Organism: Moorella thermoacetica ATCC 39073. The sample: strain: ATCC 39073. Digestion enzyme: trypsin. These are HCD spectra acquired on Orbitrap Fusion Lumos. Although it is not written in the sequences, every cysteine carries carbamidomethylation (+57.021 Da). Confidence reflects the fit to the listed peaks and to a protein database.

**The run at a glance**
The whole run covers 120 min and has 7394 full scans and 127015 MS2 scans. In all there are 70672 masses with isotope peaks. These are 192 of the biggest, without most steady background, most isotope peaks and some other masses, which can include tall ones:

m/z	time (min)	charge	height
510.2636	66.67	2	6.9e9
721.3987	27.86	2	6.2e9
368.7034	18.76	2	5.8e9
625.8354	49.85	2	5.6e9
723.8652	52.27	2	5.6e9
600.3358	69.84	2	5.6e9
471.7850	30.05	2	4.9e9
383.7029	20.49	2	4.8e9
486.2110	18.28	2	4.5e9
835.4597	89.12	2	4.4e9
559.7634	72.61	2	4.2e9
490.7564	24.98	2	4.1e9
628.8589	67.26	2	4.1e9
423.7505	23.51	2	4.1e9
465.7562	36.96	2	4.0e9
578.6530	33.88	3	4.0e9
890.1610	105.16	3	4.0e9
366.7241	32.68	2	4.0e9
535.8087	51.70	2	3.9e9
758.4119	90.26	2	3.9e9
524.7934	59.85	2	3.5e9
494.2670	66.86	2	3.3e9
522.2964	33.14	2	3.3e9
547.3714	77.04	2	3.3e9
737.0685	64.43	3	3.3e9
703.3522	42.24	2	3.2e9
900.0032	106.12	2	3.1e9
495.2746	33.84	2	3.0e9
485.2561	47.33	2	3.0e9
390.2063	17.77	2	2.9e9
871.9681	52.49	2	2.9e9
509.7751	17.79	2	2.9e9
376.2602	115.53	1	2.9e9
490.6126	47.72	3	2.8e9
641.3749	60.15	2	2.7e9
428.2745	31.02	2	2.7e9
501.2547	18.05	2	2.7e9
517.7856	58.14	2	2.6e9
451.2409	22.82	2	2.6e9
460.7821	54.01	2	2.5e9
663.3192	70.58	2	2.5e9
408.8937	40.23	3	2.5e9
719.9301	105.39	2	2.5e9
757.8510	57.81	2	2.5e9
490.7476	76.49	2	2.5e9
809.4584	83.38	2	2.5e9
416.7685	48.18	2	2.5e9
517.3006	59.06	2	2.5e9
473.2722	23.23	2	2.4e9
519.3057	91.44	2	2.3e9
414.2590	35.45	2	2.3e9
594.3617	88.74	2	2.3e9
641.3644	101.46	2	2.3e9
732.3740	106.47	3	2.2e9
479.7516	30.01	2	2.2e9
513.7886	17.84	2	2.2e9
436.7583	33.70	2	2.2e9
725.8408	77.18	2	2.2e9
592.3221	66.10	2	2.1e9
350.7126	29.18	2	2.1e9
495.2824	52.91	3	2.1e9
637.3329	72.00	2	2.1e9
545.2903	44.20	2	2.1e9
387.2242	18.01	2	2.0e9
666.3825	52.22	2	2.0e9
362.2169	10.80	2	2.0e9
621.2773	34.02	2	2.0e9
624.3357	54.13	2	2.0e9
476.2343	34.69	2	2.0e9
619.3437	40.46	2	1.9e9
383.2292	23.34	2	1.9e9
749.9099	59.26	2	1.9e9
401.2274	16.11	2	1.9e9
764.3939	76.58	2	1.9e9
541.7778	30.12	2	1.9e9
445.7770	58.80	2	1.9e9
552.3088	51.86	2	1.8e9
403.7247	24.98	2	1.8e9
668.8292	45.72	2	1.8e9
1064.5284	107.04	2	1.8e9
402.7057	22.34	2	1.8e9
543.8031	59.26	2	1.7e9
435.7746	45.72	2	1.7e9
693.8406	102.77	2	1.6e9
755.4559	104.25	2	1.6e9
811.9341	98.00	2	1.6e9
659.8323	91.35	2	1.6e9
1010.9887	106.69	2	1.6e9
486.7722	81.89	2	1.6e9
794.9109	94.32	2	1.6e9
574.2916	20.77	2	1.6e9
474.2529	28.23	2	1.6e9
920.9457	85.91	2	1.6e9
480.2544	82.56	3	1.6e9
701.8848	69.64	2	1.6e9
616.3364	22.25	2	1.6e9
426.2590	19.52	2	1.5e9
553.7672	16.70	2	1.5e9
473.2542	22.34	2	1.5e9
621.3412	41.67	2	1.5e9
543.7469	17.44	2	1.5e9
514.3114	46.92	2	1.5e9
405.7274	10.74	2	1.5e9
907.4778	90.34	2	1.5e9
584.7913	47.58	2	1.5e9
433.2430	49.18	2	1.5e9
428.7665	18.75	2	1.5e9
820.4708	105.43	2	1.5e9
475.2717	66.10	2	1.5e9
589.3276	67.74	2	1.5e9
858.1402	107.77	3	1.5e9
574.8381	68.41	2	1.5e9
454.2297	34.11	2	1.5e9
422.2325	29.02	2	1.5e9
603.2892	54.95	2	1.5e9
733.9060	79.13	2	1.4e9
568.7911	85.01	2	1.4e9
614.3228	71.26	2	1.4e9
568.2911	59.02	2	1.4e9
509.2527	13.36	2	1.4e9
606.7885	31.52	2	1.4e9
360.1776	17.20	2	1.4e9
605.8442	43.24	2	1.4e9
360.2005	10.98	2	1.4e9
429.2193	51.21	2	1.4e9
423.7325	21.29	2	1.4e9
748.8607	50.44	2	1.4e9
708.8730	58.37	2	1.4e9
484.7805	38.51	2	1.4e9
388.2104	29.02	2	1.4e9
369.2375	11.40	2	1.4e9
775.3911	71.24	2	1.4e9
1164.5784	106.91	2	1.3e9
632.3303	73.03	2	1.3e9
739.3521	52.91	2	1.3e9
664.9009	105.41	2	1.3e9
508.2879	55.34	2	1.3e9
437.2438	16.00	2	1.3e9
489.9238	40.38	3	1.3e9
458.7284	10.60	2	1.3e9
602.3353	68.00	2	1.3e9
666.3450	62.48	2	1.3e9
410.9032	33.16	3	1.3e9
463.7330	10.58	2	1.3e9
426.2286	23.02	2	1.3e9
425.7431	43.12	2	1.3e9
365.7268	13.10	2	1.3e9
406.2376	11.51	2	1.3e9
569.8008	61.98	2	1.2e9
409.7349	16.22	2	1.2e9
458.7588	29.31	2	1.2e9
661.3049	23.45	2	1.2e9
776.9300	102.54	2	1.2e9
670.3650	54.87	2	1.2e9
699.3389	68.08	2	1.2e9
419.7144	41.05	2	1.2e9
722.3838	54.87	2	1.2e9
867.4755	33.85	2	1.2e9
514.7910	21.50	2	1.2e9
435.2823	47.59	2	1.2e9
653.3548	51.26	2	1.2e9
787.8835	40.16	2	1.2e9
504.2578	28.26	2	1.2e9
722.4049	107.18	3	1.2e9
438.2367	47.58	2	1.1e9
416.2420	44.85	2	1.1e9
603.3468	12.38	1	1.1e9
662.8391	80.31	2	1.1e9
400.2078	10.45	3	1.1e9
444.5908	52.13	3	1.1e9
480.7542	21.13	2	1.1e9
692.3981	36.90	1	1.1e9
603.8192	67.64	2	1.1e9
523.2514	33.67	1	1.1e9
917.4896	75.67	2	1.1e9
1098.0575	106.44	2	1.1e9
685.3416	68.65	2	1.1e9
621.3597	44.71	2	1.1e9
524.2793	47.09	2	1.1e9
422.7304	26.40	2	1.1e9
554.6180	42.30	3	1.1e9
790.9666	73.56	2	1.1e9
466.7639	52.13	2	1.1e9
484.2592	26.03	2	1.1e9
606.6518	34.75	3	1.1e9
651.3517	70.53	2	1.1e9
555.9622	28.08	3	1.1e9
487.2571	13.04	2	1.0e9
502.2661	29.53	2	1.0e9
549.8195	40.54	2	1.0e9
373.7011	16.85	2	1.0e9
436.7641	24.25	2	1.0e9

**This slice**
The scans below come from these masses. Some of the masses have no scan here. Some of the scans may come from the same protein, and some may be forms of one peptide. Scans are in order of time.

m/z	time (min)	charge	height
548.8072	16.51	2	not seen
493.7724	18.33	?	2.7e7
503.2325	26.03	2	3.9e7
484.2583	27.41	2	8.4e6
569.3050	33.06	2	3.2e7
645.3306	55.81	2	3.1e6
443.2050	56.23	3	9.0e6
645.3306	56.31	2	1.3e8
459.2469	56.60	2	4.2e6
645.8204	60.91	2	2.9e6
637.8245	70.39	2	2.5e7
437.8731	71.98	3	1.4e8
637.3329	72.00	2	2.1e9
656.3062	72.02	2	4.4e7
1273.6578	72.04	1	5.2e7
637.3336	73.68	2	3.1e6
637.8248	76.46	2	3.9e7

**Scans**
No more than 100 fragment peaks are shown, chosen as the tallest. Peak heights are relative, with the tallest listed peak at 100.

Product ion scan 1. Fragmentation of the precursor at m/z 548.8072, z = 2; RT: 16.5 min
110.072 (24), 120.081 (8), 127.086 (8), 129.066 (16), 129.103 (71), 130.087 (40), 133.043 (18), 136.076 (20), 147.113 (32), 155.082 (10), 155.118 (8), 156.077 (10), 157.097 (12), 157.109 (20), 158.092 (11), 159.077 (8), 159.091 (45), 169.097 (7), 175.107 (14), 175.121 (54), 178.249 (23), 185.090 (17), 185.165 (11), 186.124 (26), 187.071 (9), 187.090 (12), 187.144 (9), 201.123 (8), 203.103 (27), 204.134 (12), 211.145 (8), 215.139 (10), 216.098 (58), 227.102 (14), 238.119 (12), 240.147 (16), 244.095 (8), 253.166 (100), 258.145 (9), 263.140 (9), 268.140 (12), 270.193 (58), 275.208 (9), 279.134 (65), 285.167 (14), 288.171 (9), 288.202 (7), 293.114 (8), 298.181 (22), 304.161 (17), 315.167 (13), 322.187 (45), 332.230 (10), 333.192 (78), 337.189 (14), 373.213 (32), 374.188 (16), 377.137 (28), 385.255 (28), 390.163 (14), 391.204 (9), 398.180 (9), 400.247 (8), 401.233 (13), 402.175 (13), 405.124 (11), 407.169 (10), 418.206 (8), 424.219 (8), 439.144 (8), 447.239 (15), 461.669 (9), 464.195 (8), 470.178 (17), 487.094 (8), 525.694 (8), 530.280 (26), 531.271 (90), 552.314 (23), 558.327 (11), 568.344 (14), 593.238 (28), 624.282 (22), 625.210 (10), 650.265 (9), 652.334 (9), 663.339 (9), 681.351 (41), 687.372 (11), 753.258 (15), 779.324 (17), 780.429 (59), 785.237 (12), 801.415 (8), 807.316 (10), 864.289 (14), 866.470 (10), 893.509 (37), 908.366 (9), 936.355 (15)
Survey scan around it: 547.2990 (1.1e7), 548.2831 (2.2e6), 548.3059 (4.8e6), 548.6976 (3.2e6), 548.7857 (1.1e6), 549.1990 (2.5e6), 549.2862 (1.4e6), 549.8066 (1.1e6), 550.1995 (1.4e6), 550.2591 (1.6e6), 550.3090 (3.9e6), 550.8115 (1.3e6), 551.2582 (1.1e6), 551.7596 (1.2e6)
Fragment ions:
147.113: y1
275.208: y2
332.230: y3
552.314: y5
681.351: y6
780.429: y7
893.509: y8
203.103: b2
129.103: y1-H2O
130.087: y1-NH3
185.090: b2-H2O
175.107: a2
136.076: Y immonium
Ranked matches:
1) TTIVEGYGKK with an M+1 precursor | 0.99
Source protein: Chaperonin GroEL 1 (groEL1, Q2RL13)

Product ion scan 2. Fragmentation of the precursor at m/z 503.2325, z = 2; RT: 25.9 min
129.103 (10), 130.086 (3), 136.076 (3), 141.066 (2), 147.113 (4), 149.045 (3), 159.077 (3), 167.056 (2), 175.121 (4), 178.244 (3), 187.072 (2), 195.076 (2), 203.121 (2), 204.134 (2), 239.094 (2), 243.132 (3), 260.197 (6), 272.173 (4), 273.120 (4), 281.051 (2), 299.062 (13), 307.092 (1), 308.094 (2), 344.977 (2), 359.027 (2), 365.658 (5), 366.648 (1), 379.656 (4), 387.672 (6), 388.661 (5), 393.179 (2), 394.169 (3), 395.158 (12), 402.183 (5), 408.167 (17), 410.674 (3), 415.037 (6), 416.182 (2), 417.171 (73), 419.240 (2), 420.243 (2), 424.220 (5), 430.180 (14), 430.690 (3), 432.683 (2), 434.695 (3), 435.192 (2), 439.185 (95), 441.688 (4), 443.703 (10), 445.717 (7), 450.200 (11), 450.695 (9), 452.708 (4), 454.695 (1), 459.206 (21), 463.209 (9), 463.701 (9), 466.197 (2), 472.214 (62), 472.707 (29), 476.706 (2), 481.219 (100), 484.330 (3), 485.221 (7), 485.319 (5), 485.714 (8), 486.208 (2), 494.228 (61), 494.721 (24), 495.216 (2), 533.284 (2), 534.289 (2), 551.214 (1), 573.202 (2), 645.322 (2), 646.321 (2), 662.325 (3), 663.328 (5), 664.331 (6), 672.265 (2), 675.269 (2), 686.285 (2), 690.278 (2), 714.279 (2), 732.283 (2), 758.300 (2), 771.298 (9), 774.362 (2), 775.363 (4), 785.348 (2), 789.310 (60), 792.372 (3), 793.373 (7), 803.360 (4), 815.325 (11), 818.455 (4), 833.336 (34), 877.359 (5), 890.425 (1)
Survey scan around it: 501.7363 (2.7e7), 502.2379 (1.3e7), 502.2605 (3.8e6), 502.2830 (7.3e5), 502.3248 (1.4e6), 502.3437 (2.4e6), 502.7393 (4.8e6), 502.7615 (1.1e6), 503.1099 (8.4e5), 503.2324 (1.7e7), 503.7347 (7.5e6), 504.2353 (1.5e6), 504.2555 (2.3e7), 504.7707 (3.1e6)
Fragment ions:
147.113: y1
204.134: y2
424.220: y4
690.278: y6
803.360: y7
402.183: y7(2+)
452.708: y8(2+)
129.103: y1-H2O
130.086: y1-NH3
573.202: y5-H2O
672.265: y6-H2O
785.348: y7-H2O
393.179: y7-H2O(2+)
443.703: y8-H2O(2+)
494.228: prec-H2O(2+)
494.721: prec-NH3(2+)
136.076: Y immonium
Ranked matches:
1) TTIVEGYGK, carrying a calcium ion in place of two protons (+37.947 Da) at an undetermined site | 0.40
2) other | 0.60
Source protein: Chaperonin GroEL 1 (groEL1, Q2RL13), if the peptide is right

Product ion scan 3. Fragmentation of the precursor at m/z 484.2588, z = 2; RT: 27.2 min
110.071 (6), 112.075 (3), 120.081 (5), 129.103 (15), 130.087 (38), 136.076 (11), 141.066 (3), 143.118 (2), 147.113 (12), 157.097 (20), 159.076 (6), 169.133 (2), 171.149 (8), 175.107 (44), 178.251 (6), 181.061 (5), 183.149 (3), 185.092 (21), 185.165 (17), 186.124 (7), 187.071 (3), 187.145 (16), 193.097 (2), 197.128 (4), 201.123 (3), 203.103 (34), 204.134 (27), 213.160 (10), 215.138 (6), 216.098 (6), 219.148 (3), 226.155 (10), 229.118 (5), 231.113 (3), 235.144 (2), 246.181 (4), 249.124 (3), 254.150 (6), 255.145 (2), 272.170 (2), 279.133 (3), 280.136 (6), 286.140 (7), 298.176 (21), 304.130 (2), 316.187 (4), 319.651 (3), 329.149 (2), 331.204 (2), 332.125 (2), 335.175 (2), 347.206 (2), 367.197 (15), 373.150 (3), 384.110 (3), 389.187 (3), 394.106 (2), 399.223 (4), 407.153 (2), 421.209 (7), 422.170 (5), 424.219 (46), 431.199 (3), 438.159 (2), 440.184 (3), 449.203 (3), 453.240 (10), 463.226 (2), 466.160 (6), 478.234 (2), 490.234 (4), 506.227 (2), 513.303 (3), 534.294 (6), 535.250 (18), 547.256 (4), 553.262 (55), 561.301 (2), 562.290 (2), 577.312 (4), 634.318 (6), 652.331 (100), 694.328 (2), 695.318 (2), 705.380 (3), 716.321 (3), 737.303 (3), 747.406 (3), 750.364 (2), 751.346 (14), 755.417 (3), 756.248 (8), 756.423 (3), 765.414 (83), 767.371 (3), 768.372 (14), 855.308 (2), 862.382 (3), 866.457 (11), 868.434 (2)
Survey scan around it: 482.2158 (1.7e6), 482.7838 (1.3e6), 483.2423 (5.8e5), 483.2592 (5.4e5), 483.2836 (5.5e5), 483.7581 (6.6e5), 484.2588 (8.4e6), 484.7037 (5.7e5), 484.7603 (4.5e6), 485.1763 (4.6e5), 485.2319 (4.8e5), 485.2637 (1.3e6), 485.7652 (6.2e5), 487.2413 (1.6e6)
Fragment ions:
147.113: y1
204.134: y2
367.197: y3
424.219: y4
553.262: y5
652.331: y6
765.414: y7
866.457: y8
203.103: b2
316.187: b3
129.103: y1-H2O
130.087: y1-NH3
186.124: y2-H2O
535.250: y5-H2O
634.318: y6-H2O
747.406: y7-H2O
185.092: b2-H2O
298.176: b3-H2O
175.107: a2
159.076: internal-EG-CO
185.165: internal-IV-CO
187.071: internal-EG
187.145: internal-TI-CO
197.128: internal-TI-H2O
201.123: internal-VE-CO
213.160: internal-IV
215.138: internal-TI
229.118: internal-VE
286.140: internal-VEG
399.223: internal-IVEG
407.153: internal-EGYG
449.203: internal-VEGY
136.076: Y immonium
Ranked matches:
1) TTIVEGYGK | 0.99
Source protein: Chaperonin GroEL 1 (groEL1, Q2RL13)

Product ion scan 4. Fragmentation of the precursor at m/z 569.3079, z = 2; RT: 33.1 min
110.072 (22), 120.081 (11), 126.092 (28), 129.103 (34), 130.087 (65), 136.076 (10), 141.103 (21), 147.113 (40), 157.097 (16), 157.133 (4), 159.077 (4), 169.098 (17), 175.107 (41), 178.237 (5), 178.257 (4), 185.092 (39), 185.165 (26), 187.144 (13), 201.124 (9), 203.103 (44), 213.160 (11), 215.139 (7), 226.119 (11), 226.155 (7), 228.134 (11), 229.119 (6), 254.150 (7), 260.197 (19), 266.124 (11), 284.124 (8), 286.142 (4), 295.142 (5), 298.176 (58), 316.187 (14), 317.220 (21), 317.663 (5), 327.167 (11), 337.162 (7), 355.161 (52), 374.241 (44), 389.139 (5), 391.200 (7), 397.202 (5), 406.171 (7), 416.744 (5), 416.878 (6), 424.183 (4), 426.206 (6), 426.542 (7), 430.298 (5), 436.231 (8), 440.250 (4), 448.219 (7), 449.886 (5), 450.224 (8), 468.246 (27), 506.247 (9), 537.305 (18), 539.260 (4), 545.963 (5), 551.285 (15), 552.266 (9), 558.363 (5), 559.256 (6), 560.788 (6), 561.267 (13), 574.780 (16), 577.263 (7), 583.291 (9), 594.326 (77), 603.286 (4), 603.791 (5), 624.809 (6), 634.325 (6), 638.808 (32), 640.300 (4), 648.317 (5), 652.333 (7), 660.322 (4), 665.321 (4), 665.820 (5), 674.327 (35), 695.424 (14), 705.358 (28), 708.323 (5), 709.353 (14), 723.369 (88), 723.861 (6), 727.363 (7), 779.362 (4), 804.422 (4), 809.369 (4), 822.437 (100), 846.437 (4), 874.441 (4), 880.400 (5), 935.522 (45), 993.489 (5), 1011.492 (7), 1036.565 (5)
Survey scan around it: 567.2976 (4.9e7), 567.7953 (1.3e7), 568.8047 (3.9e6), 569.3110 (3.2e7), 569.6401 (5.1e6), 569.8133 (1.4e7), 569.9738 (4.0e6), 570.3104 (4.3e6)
Against scan 3, this peptide measures about 170.10 Da heavier. Shared peaks include scan 3's b2, b3 and y1. Moved by the same mass: that scan's y2 to 374.241 (y3 here), y3 to 537.305 (y4 here), y4 to 594.326 (y5 here), y5 to 723.369 (y6 here), y6 to 822.437 (y7 here).
Fragment ions:
147.113: y1
317.220: y2
374.241: y3
537.305: y4
594.326: y5
723.369: y6
822.437: y7
935.522: y8
1036.565: y9
203.103: b2
316.187: b3
129.103: y1-H2O
130.087: y1-NH3
705.358: y6-H2O
804.422: y7-H2O
185.092: b2-H2O
298.176: b3-H2O
175.107: a2
185.165: internal-IV-CO
187.144: internal-TI-CO
201.124: internal-VE-CO
213.160: internal-IV
215.139: internal-TI
228.134: internal-GK[Acetyl]
229.119: internal-VE
286.142: internal-VEG
391.200: internal-YGK[Acetyl]
448.219: internal-GYGK[Acetyl]
126.092: K(ac)-NH3 immonium
136.076: Y immonium
Ranked matches:
1) TTIVEGYGK[Acetyl]K | 0.90
Source protein: Chaperonin GroEL 1 (groEL1, Q2RL13)

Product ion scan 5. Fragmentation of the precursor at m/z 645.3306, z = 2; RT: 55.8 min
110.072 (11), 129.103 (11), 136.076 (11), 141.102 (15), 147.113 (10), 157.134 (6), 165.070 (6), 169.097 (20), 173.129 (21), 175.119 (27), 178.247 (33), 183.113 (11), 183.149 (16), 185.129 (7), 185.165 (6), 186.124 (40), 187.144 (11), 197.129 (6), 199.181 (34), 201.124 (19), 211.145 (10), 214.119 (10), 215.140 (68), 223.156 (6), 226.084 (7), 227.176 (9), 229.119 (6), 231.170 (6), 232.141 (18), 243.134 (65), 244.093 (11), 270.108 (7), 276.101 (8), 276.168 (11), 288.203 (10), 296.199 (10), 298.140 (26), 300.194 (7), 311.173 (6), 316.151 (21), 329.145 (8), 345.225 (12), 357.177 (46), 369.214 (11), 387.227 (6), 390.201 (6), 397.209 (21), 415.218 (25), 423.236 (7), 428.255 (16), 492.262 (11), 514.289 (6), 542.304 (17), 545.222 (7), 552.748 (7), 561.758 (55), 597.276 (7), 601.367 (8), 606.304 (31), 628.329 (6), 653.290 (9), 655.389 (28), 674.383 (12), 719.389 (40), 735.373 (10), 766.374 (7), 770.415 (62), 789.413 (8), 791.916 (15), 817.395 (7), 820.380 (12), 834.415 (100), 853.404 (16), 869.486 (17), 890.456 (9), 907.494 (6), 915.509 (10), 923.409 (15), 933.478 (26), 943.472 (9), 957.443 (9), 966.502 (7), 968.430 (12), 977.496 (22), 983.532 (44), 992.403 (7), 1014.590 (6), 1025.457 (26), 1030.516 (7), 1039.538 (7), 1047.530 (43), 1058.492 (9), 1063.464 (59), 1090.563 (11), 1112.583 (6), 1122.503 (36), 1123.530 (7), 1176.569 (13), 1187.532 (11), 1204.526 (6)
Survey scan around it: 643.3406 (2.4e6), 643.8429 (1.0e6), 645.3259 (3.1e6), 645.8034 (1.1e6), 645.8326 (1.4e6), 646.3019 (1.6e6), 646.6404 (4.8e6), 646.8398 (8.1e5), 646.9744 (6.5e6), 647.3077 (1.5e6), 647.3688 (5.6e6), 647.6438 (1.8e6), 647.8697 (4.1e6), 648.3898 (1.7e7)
Fragment ions:
175.119: y1
232.141: y2
345.225: y3
492.262: y4
606.304: y5
719.389: y6
834.415: y7
933.478: y8
1047.530: y9
1176.569: y10
243.134: b2
357.177: b3
542.304: y5-CH4SO
655.389: y6-CH4SO
770.415: y7-CH4SO
817.395: y7-NH3
869.486: y8-CH4SO
983.532: y9-CH4SO
215.140: a2
329.145: internal-NVD
Ranked matches:
1) LENVDLNM[Oxidation]LGR | 0.99
Source protein: Chaperonin GroEL 1 (groEL1, Q2RL13)

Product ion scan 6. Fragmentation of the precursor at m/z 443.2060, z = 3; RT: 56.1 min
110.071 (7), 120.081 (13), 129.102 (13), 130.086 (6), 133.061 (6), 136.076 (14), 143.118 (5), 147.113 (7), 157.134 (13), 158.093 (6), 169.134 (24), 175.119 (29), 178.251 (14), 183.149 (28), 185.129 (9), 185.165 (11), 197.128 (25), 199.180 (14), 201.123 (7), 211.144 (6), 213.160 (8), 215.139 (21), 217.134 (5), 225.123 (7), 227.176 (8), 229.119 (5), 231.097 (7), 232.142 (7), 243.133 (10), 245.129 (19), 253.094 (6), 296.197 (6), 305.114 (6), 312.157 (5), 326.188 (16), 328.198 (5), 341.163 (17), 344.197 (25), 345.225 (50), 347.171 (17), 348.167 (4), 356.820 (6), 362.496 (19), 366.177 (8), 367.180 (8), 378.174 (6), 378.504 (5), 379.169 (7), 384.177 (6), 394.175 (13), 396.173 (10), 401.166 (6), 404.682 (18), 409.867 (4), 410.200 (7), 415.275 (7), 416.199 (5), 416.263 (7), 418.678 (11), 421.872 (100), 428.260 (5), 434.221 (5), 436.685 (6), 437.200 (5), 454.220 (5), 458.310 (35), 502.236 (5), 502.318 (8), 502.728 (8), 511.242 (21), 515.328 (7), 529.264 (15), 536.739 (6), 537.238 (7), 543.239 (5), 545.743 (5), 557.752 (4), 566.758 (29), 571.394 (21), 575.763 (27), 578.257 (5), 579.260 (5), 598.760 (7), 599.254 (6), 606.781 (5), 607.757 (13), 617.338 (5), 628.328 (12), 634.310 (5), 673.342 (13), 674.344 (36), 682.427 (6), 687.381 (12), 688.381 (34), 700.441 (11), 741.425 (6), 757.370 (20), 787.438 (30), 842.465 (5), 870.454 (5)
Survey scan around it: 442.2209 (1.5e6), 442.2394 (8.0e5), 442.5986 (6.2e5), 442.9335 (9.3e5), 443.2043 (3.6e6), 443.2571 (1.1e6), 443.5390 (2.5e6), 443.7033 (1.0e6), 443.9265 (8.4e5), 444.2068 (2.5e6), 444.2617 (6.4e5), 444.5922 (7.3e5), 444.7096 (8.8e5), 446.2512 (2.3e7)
Fragment ions:
175.119: y1
232.142: y2
345.225: y3
436.685: y7(2+)
543.239: y9(2+)
362.496: y9(3+)
607.757: y10(2+)
243.133: b2
158.093: y1-NH3
328.198: y3-NH3
428.260: y4-CH4SO
404.682: y7-CH4SO(2+)
511.242: y9-CH4SO(2+)
575.763: y10-CH4SO(2+)
598.760: y10-H2O(2+)
599.254: y10-NH3(2+)
225.123: b2-H2O
215.139: a2
421.872: prec-CH4SO(3+)
437.200: prec-H2O(3+)
Ranked matches:
1) LENVDLNM[Oxidation]LGR with a calcium ion in place of two protons (+37.947 Da) (unlocalised) | 0.40
2) other | 0.60
Source protein: Chaperonin GroEL 1 (groEL1, Q2RL13), if the peptide is right

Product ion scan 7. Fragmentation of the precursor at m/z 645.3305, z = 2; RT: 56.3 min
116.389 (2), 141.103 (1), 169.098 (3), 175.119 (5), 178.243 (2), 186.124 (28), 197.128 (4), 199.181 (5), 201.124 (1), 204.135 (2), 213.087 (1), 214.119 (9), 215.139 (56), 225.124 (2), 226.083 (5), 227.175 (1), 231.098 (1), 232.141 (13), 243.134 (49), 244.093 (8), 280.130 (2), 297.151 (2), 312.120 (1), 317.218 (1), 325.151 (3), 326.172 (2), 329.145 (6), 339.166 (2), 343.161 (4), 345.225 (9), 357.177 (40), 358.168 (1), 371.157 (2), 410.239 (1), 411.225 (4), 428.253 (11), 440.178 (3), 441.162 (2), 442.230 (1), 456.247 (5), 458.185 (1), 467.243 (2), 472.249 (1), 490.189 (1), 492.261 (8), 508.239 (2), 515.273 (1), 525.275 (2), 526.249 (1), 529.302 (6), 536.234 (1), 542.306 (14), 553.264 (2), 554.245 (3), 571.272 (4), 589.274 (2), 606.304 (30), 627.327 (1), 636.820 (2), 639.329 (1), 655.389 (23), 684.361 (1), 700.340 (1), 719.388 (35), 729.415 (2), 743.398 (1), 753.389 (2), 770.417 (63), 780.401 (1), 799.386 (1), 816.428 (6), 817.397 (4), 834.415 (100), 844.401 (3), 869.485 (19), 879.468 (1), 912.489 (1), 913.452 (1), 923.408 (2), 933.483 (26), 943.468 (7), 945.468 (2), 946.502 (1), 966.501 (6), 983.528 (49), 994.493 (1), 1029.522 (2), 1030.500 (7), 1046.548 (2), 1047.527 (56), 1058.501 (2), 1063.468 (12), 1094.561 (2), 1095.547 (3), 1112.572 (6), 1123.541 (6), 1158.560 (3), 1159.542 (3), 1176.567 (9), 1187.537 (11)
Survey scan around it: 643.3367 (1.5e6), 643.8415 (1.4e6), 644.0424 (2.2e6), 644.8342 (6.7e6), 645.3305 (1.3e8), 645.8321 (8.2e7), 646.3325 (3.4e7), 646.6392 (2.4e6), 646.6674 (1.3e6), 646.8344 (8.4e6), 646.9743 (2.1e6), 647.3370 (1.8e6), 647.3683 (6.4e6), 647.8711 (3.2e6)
Same precursor as scan 5 and at about the same time. The peaks in common include that scan's y3, y4, y5, y6, y7, y8, y9 and y10.
Fragment ions:
175.119: y1
232.141: y2
345.225: y3
492.261: y4
606.304: y5
719.388: y6
834.415: y7
933.483: y8
467.243: y8(2+)
1047.527: y9
1176.567: y10
243.134: b2
357.177: b3
456.247: b4
571.272: b5
684.361: b6
542.306: y5-CH4SO
589.274: y5-NH3
655.389: y6-CH4SO
770.417: y7-CH4SO
869.485: y8-CH4SO
983.528: y9-CH4SO
1029.522: y9-H2O
1030.500: y9-NH3
1112.572: y10-CH4SO
1158.560: y10-H2O
1159.542: y10-NH3
225.124: b2-H2O
339.166: b3-H2O
553.264: b5-H2O
554.245: b5-NH3
215.139: a2
428.253: a4
636.820: prec-NH3(2+)
186.124: internal-NV-CO
214.119: internal-NV
226.083: internal-EN-H2O
244.093: internal-EN
325.151: internal-ENV-H2O
329.145: internal-NVD
343.161: internal-ENV
442.230: internal-NVDL
458.185: internal-ENVD
Ranked matches:
1) LENVDLNM[Oxidation]LGR | 0.99
Source protein: Chaperonin GroEL 1 (groEL1, Q2RL13)

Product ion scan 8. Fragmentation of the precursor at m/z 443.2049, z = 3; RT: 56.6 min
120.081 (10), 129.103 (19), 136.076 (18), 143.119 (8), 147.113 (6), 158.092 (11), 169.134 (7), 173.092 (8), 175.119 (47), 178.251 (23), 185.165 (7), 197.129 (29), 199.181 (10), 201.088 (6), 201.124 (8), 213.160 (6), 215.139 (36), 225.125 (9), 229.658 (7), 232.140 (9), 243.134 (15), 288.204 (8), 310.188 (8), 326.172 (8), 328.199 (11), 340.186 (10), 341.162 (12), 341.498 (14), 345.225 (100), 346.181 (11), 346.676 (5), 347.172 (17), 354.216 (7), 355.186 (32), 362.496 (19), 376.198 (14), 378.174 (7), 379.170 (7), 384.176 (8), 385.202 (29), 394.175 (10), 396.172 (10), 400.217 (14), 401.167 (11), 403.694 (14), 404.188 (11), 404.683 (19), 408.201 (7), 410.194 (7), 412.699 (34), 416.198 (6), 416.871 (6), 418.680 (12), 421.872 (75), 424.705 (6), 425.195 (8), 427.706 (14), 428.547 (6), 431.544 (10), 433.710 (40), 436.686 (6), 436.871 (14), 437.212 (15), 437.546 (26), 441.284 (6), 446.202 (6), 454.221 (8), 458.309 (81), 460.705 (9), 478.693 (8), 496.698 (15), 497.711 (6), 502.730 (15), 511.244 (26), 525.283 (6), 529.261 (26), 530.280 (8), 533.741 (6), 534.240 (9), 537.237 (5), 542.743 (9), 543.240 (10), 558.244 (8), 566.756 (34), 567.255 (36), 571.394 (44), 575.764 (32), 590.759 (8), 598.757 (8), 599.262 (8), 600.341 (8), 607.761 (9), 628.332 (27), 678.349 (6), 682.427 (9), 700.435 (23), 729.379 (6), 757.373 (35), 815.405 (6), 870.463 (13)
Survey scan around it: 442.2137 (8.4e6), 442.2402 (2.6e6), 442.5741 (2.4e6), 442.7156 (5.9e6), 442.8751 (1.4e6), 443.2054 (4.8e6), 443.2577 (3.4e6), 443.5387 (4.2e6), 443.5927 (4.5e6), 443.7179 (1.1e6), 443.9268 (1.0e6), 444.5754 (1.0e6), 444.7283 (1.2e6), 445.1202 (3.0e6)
Compared with scan 5, this peptide measures about 37.95 Da heavier. The peaks in common include that scan's b2, y1, y2 and y3.
Fragment ions:
175.119: y1
232.140: y2
345.225: y3
436.686: y7(2+)
543.240: y9(2+)
362.496: y9(3+)
607.761: y10(2+)
243.134: b2
158.092: y1-NH3
328.199: y3-NH3
404.683: y7-CH4SO(2+)
511.244: y9-CH4SO(2+)
534.240: y9-H2O(2+)
575.764: y10-CH4SO(2+)
598.757: y10-H2O(2+)
225.125: b2-H2O
215.139: a2
421.872: prec-CH4SO(3+)
599.262: y10-H2O(2+) 13C
Ranked matches:
1) LENVDLNM[Oxidation]LGR + a calcium ion in place of two protons (+37.947 Da) (site open) | 0.90
Source protein: Chaperonin GroEL 1 (groEL1, Q2RL13)

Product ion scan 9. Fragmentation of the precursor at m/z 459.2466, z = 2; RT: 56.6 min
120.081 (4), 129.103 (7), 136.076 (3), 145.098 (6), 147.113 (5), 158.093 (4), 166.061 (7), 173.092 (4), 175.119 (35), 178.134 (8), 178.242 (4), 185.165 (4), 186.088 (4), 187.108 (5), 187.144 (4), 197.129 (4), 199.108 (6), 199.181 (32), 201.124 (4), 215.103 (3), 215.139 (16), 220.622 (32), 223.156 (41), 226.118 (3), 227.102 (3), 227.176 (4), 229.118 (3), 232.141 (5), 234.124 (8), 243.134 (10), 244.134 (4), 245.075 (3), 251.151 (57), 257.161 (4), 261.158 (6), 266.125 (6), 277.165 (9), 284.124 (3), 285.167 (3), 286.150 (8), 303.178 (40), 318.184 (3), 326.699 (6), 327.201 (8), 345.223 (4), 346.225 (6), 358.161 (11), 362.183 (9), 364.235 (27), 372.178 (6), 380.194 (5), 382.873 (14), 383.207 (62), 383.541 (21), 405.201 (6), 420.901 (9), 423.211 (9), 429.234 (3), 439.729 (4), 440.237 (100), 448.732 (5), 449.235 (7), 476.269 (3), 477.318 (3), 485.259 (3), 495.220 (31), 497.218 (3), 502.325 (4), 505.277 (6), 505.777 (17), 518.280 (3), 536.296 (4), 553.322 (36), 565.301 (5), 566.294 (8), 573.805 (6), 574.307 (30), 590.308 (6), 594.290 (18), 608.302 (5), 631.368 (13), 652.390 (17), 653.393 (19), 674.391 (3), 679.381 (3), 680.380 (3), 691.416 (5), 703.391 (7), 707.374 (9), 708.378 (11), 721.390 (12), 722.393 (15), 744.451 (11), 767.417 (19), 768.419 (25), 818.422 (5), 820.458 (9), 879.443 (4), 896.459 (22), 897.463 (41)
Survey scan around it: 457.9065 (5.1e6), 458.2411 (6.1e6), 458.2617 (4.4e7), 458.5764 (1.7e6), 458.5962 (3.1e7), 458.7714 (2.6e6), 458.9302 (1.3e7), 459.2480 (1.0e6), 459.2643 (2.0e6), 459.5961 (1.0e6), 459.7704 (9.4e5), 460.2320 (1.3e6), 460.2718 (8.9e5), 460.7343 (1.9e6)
Against scan 7, this peptide measures about 372.17 Da lighter. Shared peaks include scan 7's y1, y2 and y3.
Fragment ions:
175.119: y1
232.141: y2
345.223: y3
476.269: y4
590.308: y5
703.391: y6
818.422: y7
215.103: b2
158.093: y1-NH3
187.108: a2
Ranked matches:
1) VDLNMLGR | 0.90
Source protein: Chaperonin GroEL 1 (groEL1, Q2RL13)

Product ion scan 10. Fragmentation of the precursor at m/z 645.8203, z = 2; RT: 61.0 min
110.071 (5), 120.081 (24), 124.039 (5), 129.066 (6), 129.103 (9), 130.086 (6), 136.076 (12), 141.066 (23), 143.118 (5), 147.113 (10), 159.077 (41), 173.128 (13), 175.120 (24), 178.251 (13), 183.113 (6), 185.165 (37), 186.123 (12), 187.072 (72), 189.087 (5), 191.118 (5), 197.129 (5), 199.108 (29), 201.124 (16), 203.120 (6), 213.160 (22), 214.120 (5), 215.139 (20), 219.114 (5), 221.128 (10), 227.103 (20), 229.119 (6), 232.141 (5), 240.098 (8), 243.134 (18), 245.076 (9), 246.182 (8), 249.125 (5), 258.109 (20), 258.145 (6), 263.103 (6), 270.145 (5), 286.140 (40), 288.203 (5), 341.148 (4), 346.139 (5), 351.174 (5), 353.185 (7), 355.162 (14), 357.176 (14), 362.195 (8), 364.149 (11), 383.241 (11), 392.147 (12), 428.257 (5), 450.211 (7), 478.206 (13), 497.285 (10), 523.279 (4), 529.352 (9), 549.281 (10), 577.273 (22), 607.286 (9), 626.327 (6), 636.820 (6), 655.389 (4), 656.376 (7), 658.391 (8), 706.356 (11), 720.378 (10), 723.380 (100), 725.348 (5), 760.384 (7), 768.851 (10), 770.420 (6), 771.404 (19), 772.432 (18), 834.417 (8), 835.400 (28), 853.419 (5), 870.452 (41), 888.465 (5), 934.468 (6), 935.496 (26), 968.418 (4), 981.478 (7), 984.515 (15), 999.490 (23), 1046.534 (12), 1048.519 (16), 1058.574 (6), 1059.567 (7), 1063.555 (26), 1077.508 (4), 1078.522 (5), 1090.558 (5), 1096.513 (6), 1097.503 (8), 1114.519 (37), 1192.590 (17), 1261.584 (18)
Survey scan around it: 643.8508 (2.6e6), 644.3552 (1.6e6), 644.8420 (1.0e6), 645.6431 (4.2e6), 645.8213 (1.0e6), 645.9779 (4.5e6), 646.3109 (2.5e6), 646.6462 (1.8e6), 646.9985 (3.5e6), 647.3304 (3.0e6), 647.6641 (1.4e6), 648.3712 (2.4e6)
Compared with scan 5, this peptide measures about 0.98 Da heavier. The peaks in common include scan 5's b2, b3, y1 and y2. Moved by the same mass: that scan's y5 to 607.286, y6 to 720.378, y7 to 835.400, y8 to 934.468, y9 to 1048.519.
Fragment ions:
175.120: y1
232.141: y2
607.286: y5
720.378: y6
835.400: y7
934.468: y8
1048.519: y9
243.134: b2
357.176: b3
656.376: y6-CH4SO
771.404: y7-CH4SO
984.515: y9-CH4SO
215.139: a2
636.820: prec-H2O(2+)
Ranked matches:
1) LENVDLN[Deamidated]M[Oxidation]LGR | 0.80
2) other | 0.20
Source protein: Chaperonin GroEL 1 (groEL1, Q2RL13), if the peptide is right

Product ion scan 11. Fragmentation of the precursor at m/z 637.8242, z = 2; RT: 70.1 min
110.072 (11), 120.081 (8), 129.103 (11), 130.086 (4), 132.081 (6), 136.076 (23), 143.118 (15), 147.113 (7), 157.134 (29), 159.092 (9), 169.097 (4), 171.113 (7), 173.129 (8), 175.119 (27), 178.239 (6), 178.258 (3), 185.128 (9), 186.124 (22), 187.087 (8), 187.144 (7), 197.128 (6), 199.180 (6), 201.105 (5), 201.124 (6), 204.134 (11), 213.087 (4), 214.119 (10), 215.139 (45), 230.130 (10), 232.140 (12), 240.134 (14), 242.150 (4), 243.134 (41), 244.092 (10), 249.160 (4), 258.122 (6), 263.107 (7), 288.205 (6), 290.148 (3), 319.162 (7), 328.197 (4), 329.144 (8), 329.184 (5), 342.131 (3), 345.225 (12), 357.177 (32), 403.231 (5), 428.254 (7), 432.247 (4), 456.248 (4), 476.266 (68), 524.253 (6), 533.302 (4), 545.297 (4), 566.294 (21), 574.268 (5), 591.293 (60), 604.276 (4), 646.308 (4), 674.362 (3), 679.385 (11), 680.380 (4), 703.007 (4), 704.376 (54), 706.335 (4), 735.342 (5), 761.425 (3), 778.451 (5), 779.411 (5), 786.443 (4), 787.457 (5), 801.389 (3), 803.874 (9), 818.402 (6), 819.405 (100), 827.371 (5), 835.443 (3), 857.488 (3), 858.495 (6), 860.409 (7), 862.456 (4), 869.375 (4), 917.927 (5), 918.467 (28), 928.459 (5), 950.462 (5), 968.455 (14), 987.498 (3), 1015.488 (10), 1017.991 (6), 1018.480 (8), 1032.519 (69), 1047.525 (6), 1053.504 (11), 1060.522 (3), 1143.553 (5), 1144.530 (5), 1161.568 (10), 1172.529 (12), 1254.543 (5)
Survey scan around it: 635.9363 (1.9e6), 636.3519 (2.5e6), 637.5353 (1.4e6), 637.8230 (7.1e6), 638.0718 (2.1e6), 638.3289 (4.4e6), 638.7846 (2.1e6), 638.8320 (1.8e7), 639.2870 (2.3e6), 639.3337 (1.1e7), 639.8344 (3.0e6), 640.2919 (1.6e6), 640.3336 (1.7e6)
Against scan 7, the neutral mass is about 15.01 Da lighter. Recurring here: that scan's b2, b3, b4, y1, y2 and y3. Shifted by that mass: that scan's y5 to 591.293, y6 to 704.376, y7 to 819.405, y8 to 918.467, y9 to 1032.519.
Fragment ions:
175.119: y1
232.140: y2
345.225: y3
476.266: y4
591.293: y5
704.376: y6
819.405: y7
918.467: y8
1032.519: y9
1161.568: y10
243.134: b2
357.177: b3
456.248: b4
328.197: y3-NH3
574.268: y5-NH3
801.389: y7-H2O
1015.488: y9-NH3
1143.553: y10-H2O
1144.530: y10-NH3
215.139: a2
329.184: a3
428.254: a4
143.118: internal-LG-CO
171.113: internal-LG
186.124: internal-NV-CO
214.119: internal-NV
244.092: internal-EN
329.144: internal-NVD
Ranked matches:
1) LENVDLN[Deamidated]MLGR | 0.99
Source protein: Chaperonin GroEL 1 (groEL1, Q2RL13)

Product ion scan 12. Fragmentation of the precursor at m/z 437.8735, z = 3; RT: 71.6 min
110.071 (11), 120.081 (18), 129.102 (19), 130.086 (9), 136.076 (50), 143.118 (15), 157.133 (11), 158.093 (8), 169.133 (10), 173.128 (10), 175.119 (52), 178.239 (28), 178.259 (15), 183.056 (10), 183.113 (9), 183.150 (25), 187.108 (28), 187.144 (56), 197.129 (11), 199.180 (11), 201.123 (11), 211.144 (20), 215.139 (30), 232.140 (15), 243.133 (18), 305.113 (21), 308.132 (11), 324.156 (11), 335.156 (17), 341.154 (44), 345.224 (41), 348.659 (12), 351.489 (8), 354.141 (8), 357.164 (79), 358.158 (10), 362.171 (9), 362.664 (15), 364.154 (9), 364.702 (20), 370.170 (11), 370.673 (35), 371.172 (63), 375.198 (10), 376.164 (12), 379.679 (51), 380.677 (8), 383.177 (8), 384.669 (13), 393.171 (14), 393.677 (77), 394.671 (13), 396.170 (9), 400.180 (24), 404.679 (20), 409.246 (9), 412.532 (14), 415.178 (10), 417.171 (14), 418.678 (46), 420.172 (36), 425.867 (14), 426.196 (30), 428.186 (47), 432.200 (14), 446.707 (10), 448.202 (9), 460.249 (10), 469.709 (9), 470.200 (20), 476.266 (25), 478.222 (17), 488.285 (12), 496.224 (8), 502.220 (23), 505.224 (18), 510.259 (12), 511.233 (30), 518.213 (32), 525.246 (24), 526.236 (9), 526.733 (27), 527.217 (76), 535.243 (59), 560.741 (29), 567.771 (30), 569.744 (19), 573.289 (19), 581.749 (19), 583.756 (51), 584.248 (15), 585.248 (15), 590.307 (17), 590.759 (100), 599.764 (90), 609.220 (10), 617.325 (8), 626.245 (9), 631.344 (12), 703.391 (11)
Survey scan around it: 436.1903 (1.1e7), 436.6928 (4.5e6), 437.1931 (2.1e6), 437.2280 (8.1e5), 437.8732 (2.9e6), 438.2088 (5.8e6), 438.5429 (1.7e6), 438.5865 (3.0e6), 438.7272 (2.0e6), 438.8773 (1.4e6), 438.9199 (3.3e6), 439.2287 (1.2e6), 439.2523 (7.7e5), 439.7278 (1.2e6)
Compared with scan 8, the neutral mass is about 15.99 Da lighter. Shared peaks include that scan's b2, y1, y2 and y3. Shifted by that mass, divided by the ion's charge: that scan's y9(2+) to 535.243, y9(3+) to 357.164, y10(2+) to 599.764.
Fragment ions:
175.119: y1
232.140: y2
345.224: y3
476.266: y4
590.307: y5
703.391: y6
478.222: y8(2+)
535.243: y9(2+)
357.164: y9(3+)
599.764: y10(2+)
400.180: y10(3+)
243.133: b2
609.220: b5
158.093: y1-NH3
420.172: y7-NH3(2+)
469.709: y8-NH3(2+)
526.236: y9-H2O(2+)
526.733: y9-NH3(2+)
590.759: y10-H2O(2+)
215.139: a2
432.200: prec-NH3(3+)
Ranked matches:
1) LENVDLNMLGR and a calcium ion in place of two protons (+37.947 Da), position not fixed by the fragments | 0.90
Source protein: Chaperonin GroEL 1 (groEL1, Q2RL13)

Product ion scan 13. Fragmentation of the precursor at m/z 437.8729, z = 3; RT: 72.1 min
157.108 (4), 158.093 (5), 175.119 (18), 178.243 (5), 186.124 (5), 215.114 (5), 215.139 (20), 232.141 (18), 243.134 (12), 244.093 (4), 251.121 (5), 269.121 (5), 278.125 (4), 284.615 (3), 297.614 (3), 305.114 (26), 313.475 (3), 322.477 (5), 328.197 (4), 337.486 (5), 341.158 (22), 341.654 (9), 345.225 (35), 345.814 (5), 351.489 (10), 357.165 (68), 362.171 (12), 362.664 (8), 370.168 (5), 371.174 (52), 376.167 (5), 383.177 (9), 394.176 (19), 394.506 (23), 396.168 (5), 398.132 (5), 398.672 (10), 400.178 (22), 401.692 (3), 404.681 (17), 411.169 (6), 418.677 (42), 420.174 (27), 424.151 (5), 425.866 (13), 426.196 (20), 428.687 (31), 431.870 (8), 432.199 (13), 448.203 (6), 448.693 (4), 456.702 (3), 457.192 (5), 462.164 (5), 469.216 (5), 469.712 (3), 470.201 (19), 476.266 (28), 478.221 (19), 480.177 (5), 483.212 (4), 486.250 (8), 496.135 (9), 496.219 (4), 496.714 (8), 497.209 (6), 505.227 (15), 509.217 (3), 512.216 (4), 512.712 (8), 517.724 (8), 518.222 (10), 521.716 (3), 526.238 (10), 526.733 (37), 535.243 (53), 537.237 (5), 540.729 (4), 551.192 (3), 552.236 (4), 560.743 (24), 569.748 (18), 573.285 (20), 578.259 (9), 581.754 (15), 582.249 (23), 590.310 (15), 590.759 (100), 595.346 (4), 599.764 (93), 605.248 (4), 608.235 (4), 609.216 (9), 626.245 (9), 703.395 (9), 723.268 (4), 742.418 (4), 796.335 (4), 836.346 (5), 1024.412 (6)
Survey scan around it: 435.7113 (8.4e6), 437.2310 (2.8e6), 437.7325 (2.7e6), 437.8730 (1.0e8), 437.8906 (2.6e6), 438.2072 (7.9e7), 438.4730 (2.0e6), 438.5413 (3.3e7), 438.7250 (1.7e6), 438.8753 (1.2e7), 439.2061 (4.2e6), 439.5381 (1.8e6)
The same precursor as scan 12 and at about the same time. Shared peaks include scan 12's y4, y5, y6, y8(2+), y9(2+), y9(3+), y10(2+) and y10(3+).
Fragment ions:
175.119: y1
232.141: y2
345.225: y3
476.266: y4
590.310: y5
703.395: y6
428.687: y7(2+)
478.221: y8(2+)
535.243: y9(2+)
357.165: y9(3+)
599.764: y10(2+)
400.178: y10(3+)
243.134: b2
609.216: b5
836.346: b7
157.108: y1-H2O
158.093: y1-NH3
215.114: y2-NH3
328.197: y3-NH3
573.285: y5-NH3
420.174: y7-NH3(2+)
469.216: y8-H2O(2+)
469.712: y8-NH3(2+)
526.238: y9-H2O(2+)
526.733: y9-NH3(2+)
590.759: y10-H2O(2+)
215.139: a2
431.870: prec-H2O(3+)
432.199: prec-NH3(3+)
244.093: internal-EN
480.177: internal-NVD[Cation:Ca]L
496.135: internal-ENVD[Cation:Ca]
Ranked matches:
1) LENVDLNMLGR + a calcium ion in place of two protons (+37.947 Da) (site open) | 0.90
Source protein: Chaperonin GroEL 1 (groEL1, Q2RL13)

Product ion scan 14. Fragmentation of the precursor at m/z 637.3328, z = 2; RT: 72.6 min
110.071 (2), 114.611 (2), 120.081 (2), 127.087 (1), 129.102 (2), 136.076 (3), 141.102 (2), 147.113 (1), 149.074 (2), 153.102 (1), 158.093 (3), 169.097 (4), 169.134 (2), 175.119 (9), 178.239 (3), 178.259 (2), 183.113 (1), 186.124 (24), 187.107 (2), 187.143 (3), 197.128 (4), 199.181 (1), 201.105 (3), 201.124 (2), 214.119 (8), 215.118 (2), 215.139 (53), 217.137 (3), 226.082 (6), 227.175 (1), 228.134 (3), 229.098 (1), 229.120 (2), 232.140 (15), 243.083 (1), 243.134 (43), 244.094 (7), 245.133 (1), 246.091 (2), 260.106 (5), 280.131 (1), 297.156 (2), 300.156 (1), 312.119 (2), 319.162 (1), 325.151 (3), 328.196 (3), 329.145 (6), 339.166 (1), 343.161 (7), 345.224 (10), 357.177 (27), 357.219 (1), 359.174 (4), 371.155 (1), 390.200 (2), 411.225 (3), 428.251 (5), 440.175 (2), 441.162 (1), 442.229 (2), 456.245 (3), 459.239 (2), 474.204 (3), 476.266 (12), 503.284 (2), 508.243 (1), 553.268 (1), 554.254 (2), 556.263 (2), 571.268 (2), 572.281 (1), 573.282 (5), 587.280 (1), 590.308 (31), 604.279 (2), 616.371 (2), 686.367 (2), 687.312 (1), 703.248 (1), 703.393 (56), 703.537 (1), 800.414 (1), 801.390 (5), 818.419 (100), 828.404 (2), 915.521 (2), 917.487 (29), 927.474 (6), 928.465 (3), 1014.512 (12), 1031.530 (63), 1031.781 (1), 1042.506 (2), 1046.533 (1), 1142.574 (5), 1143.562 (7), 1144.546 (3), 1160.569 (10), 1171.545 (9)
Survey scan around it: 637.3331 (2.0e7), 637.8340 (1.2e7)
Against scan 11, the neutral mass is about 0.98 Da lighter. Shared peaks include scan 11's b2, b3, b4, y1, y2, y3 and y4. Shifted by that mass: scan 11's y5 to 590.308, y6 to 703.393, y7 to 818.419, y8 to 917.487, y9 to 1031.530.
Fragment ions:
175.119: y1
232.140: y2
345.224: y3
476.266: y4
590.308: y5
703.393: y6
818.419: y7
917.487: y8
1031.530: y9
1160.569: y10
243.134: b2
357.177: b3
456.245: b4
571.268: b5
158.093: y1-NH3
328.196: y3-NH3
573.282: y5-NH3
686.367: y6-NH3
800.414: y7-H2O
801.390: y7-NH3
1014.512: y9-NH3
572.281: y10-NH3(2+)
339.166: b3-H2O
215.139: a2
428.251: a4
186.124: internal-NV-CO
201.124: internal-DL-CO
214.119: internal-NV
217.137: internal-ML-CO
226.082: internal-EN-H2O
228.134: internal-LN
229.120: internal-DL
244.094: internal-EN
245.133: internal-ML
246.091: internal-NM
325.151: internal-ENV-H2O
329.145: internal-NVD
343.161: internal-ENV
359.174: internal-LNM
442.229: internal-NVDL
474.204: internal-DLNM
Ranked matches:
1) LENVDLNMLGR | 0.99
Source protein: Chaperonin GroEL 1 (groEL1, Q2RL13)

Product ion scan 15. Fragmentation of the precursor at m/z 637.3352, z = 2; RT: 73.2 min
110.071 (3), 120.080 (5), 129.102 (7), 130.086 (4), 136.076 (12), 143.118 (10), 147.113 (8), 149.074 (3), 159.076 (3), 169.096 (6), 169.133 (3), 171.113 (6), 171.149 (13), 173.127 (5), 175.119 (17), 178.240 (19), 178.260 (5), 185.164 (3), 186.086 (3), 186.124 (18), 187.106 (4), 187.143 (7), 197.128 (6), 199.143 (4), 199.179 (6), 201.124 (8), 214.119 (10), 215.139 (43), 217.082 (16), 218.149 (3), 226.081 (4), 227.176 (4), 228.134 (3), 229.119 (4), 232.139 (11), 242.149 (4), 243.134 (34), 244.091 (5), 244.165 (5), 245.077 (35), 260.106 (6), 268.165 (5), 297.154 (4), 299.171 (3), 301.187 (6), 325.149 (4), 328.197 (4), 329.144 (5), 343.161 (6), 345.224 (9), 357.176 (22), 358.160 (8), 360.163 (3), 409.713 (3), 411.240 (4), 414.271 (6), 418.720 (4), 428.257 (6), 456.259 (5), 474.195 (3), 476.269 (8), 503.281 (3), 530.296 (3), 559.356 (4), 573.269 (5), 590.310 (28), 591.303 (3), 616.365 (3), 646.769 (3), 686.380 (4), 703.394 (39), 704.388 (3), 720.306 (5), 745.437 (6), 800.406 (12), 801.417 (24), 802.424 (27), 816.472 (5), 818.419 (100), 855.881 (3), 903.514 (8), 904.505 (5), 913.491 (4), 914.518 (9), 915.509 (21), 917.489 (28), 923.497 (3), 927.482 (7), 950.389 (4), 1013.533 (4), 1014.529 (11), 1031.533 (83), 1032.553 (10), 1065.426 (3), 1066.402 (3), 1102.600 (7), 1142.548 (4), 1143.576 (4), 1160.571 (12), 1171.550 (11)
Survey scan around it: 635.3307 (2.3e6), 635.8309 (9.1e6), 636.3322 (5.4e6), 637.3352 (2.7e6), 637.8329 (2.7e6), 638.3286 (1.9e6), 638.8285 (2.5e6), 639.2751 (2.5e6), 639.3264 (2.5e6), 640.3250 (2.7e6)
Same precursor as scan 14. The peaks in common include scan 14's y3, y4, y5, y6, y7, y8, y9 and y10.
Fragment ions:
175.119: y1
232.139: y2
345.224: y3
476.269: y4
590.310: y5
703.394: y6
818.419: y7
409.713: y7(2+)
917.489: y8
1031.533: y9
1160.571: y10
243.134: b2
357.176: b3
328.197: y3-NH3
800.406: y7-H2O
215.139: a2
143.118: internal-LG-CO
171.113: internal-LG
186.124: internal-NV-CO
201.124: internal-DL-CO
214.119: internal-NV
226.081: internal-EN-H2O
228.134: internal-LN
229.119: internal-DL
244.091: internal-EN
325.149: internal-ENV-H2O
329.144: internal-NVD
343.161: internal-ENV
Ranked matches:
1) LENVDLNMLGR | 0.99
Source protein: Chaperonin GroEL 1 (groEL1, Q2RL13)

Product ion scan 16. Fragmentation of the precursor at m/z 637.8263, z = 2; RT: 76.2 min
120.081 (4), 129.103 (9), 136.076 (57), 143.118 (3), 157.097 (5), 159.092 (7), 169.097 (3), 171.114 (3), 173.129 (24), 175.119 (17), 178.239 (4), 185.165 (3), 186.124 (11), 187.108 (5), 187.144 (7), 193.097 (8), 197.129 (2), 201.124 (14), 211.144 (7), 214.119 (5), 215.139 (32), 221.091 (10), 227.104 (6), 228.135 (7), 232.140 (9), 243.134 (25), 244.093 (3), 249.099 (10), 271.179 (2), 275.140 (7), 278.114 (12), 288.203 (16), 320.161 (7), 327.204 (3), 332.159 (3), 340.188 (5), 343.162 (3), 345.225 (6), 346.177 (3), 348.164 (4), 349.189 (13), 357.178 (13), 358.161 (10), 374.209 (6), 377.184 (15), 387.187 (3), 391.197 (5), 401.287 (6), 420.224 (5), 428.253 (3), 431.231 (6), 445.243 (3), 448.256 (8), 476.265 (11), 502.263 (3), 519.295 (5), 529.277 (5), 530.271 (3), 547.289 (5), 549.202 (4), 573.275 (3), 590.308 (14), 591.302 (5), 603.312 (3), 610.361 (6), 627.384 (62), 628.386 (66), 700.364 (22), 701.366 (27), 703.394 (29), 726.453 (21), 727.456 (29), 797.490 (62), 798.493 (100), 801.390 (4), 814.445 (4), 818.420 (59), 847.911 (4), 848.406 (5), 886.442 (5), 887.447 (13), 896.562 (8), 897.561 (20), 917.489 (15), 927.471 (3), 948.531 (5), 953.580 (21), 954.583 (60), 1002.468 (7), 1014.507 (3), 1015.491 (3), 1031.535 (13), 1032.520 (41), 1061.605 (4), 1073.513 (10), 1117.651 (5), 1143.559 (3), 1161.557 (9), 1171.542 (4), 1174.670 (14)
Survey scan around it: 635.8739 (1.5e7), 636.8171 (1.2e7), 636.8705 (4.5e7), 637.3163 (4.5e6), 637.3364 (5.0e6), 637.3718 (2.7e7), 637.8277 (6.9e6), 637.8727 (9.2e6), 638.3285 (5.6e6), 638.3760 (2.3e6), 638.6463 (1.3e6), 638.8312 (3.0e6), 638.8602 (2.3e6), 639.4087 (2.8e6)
The same precursor as scan 11, but 6 min later. A modification may sit on another residue here, which would move the fragments between the two sites. Shared peaks include that scan's b2, y1, y2, y3, y4, y9 and y10.
Fragment ions:
175.119: y1
232.140: y2
345.225: y3
476.265: y4
590.308: y5
703.394: y6
818.420: y7
917.489: y8
1032.520: y9
1161.557: y10
243.134: b2
358.161: b3
801.390: y7-NH3
1014.507: y9-H2O
1015.491: y9-NH3
215.139: a2
343.162: internal-DLN
Ranked matches:
1) LEN[Deamidated]VDLNMLGR | 0.99
Source protein: Chaperonin GroEL 1 (groEL1, Q2RL13)

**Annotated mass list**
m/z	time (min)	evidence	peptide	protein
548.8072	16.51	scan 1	TTIVEGYGKK with an M+1 precursor	groEL1
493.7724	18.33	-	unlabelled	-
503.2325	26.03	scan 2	TTIVEGYGK + a calcium ion in place of two protons (+37.947 Da) (site open) (only a guess)	groEL1, if the peptide is right
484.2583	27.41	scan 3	TTIVEGYGK	groEL1
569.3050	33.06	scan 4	TTIVEGYGK[Acetyl]K	groEL1
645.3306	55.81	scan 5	LENVDLNM[Oxidation]LGR	groEL1
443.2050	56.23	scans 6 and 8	LENVDLNM[Oxidation]LGR with a calcium ion in place of two protons (+37.947 Da) (unlocalised)	groEL1
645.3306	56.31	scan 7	LENVDLNM[Oxidation]LGR	groEL1
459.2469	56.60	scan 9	VDLNMLGR	groEL1
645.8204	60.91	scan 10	LENVDLN[Deamidated]M[Oxidation]LGR (uncertain)	groEL1, if the peptide is right
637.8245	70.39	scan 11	LENVDLN[Deamidated]MLGR	groEL1
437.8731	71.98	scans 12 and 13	LENVDLNMLGR plus a calcium ion in place of two protons (+37.947 Da), site not determined	groEL1
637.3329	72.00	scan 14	LENVDLNMLGR	groEL1
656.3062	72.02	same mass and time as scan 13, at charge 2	LENVDLNMLGR with a calcium ion in place of two protons (+37.947 Da) (unlocalised)	groEL1
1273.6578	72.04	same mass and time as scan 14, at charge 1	LENVDLNMLGR	groEL1
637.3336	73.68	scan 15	LENVDLNMLGR	groEL1
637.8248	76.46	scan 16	LEN[Deamidated]VDLNMLGR	groEL1

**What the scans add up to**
- Scans 1, 3, 4, 5, 7, 8, 9, 11, 12, 13, 14, 15 and 16: 4 peptides of Chaperonin GroEL 1 (groEL1, Q2RL13). These scans cover residues 308-318 and 329-338 of its 539 residues. Scans 2, 6 and 10 may belong here too.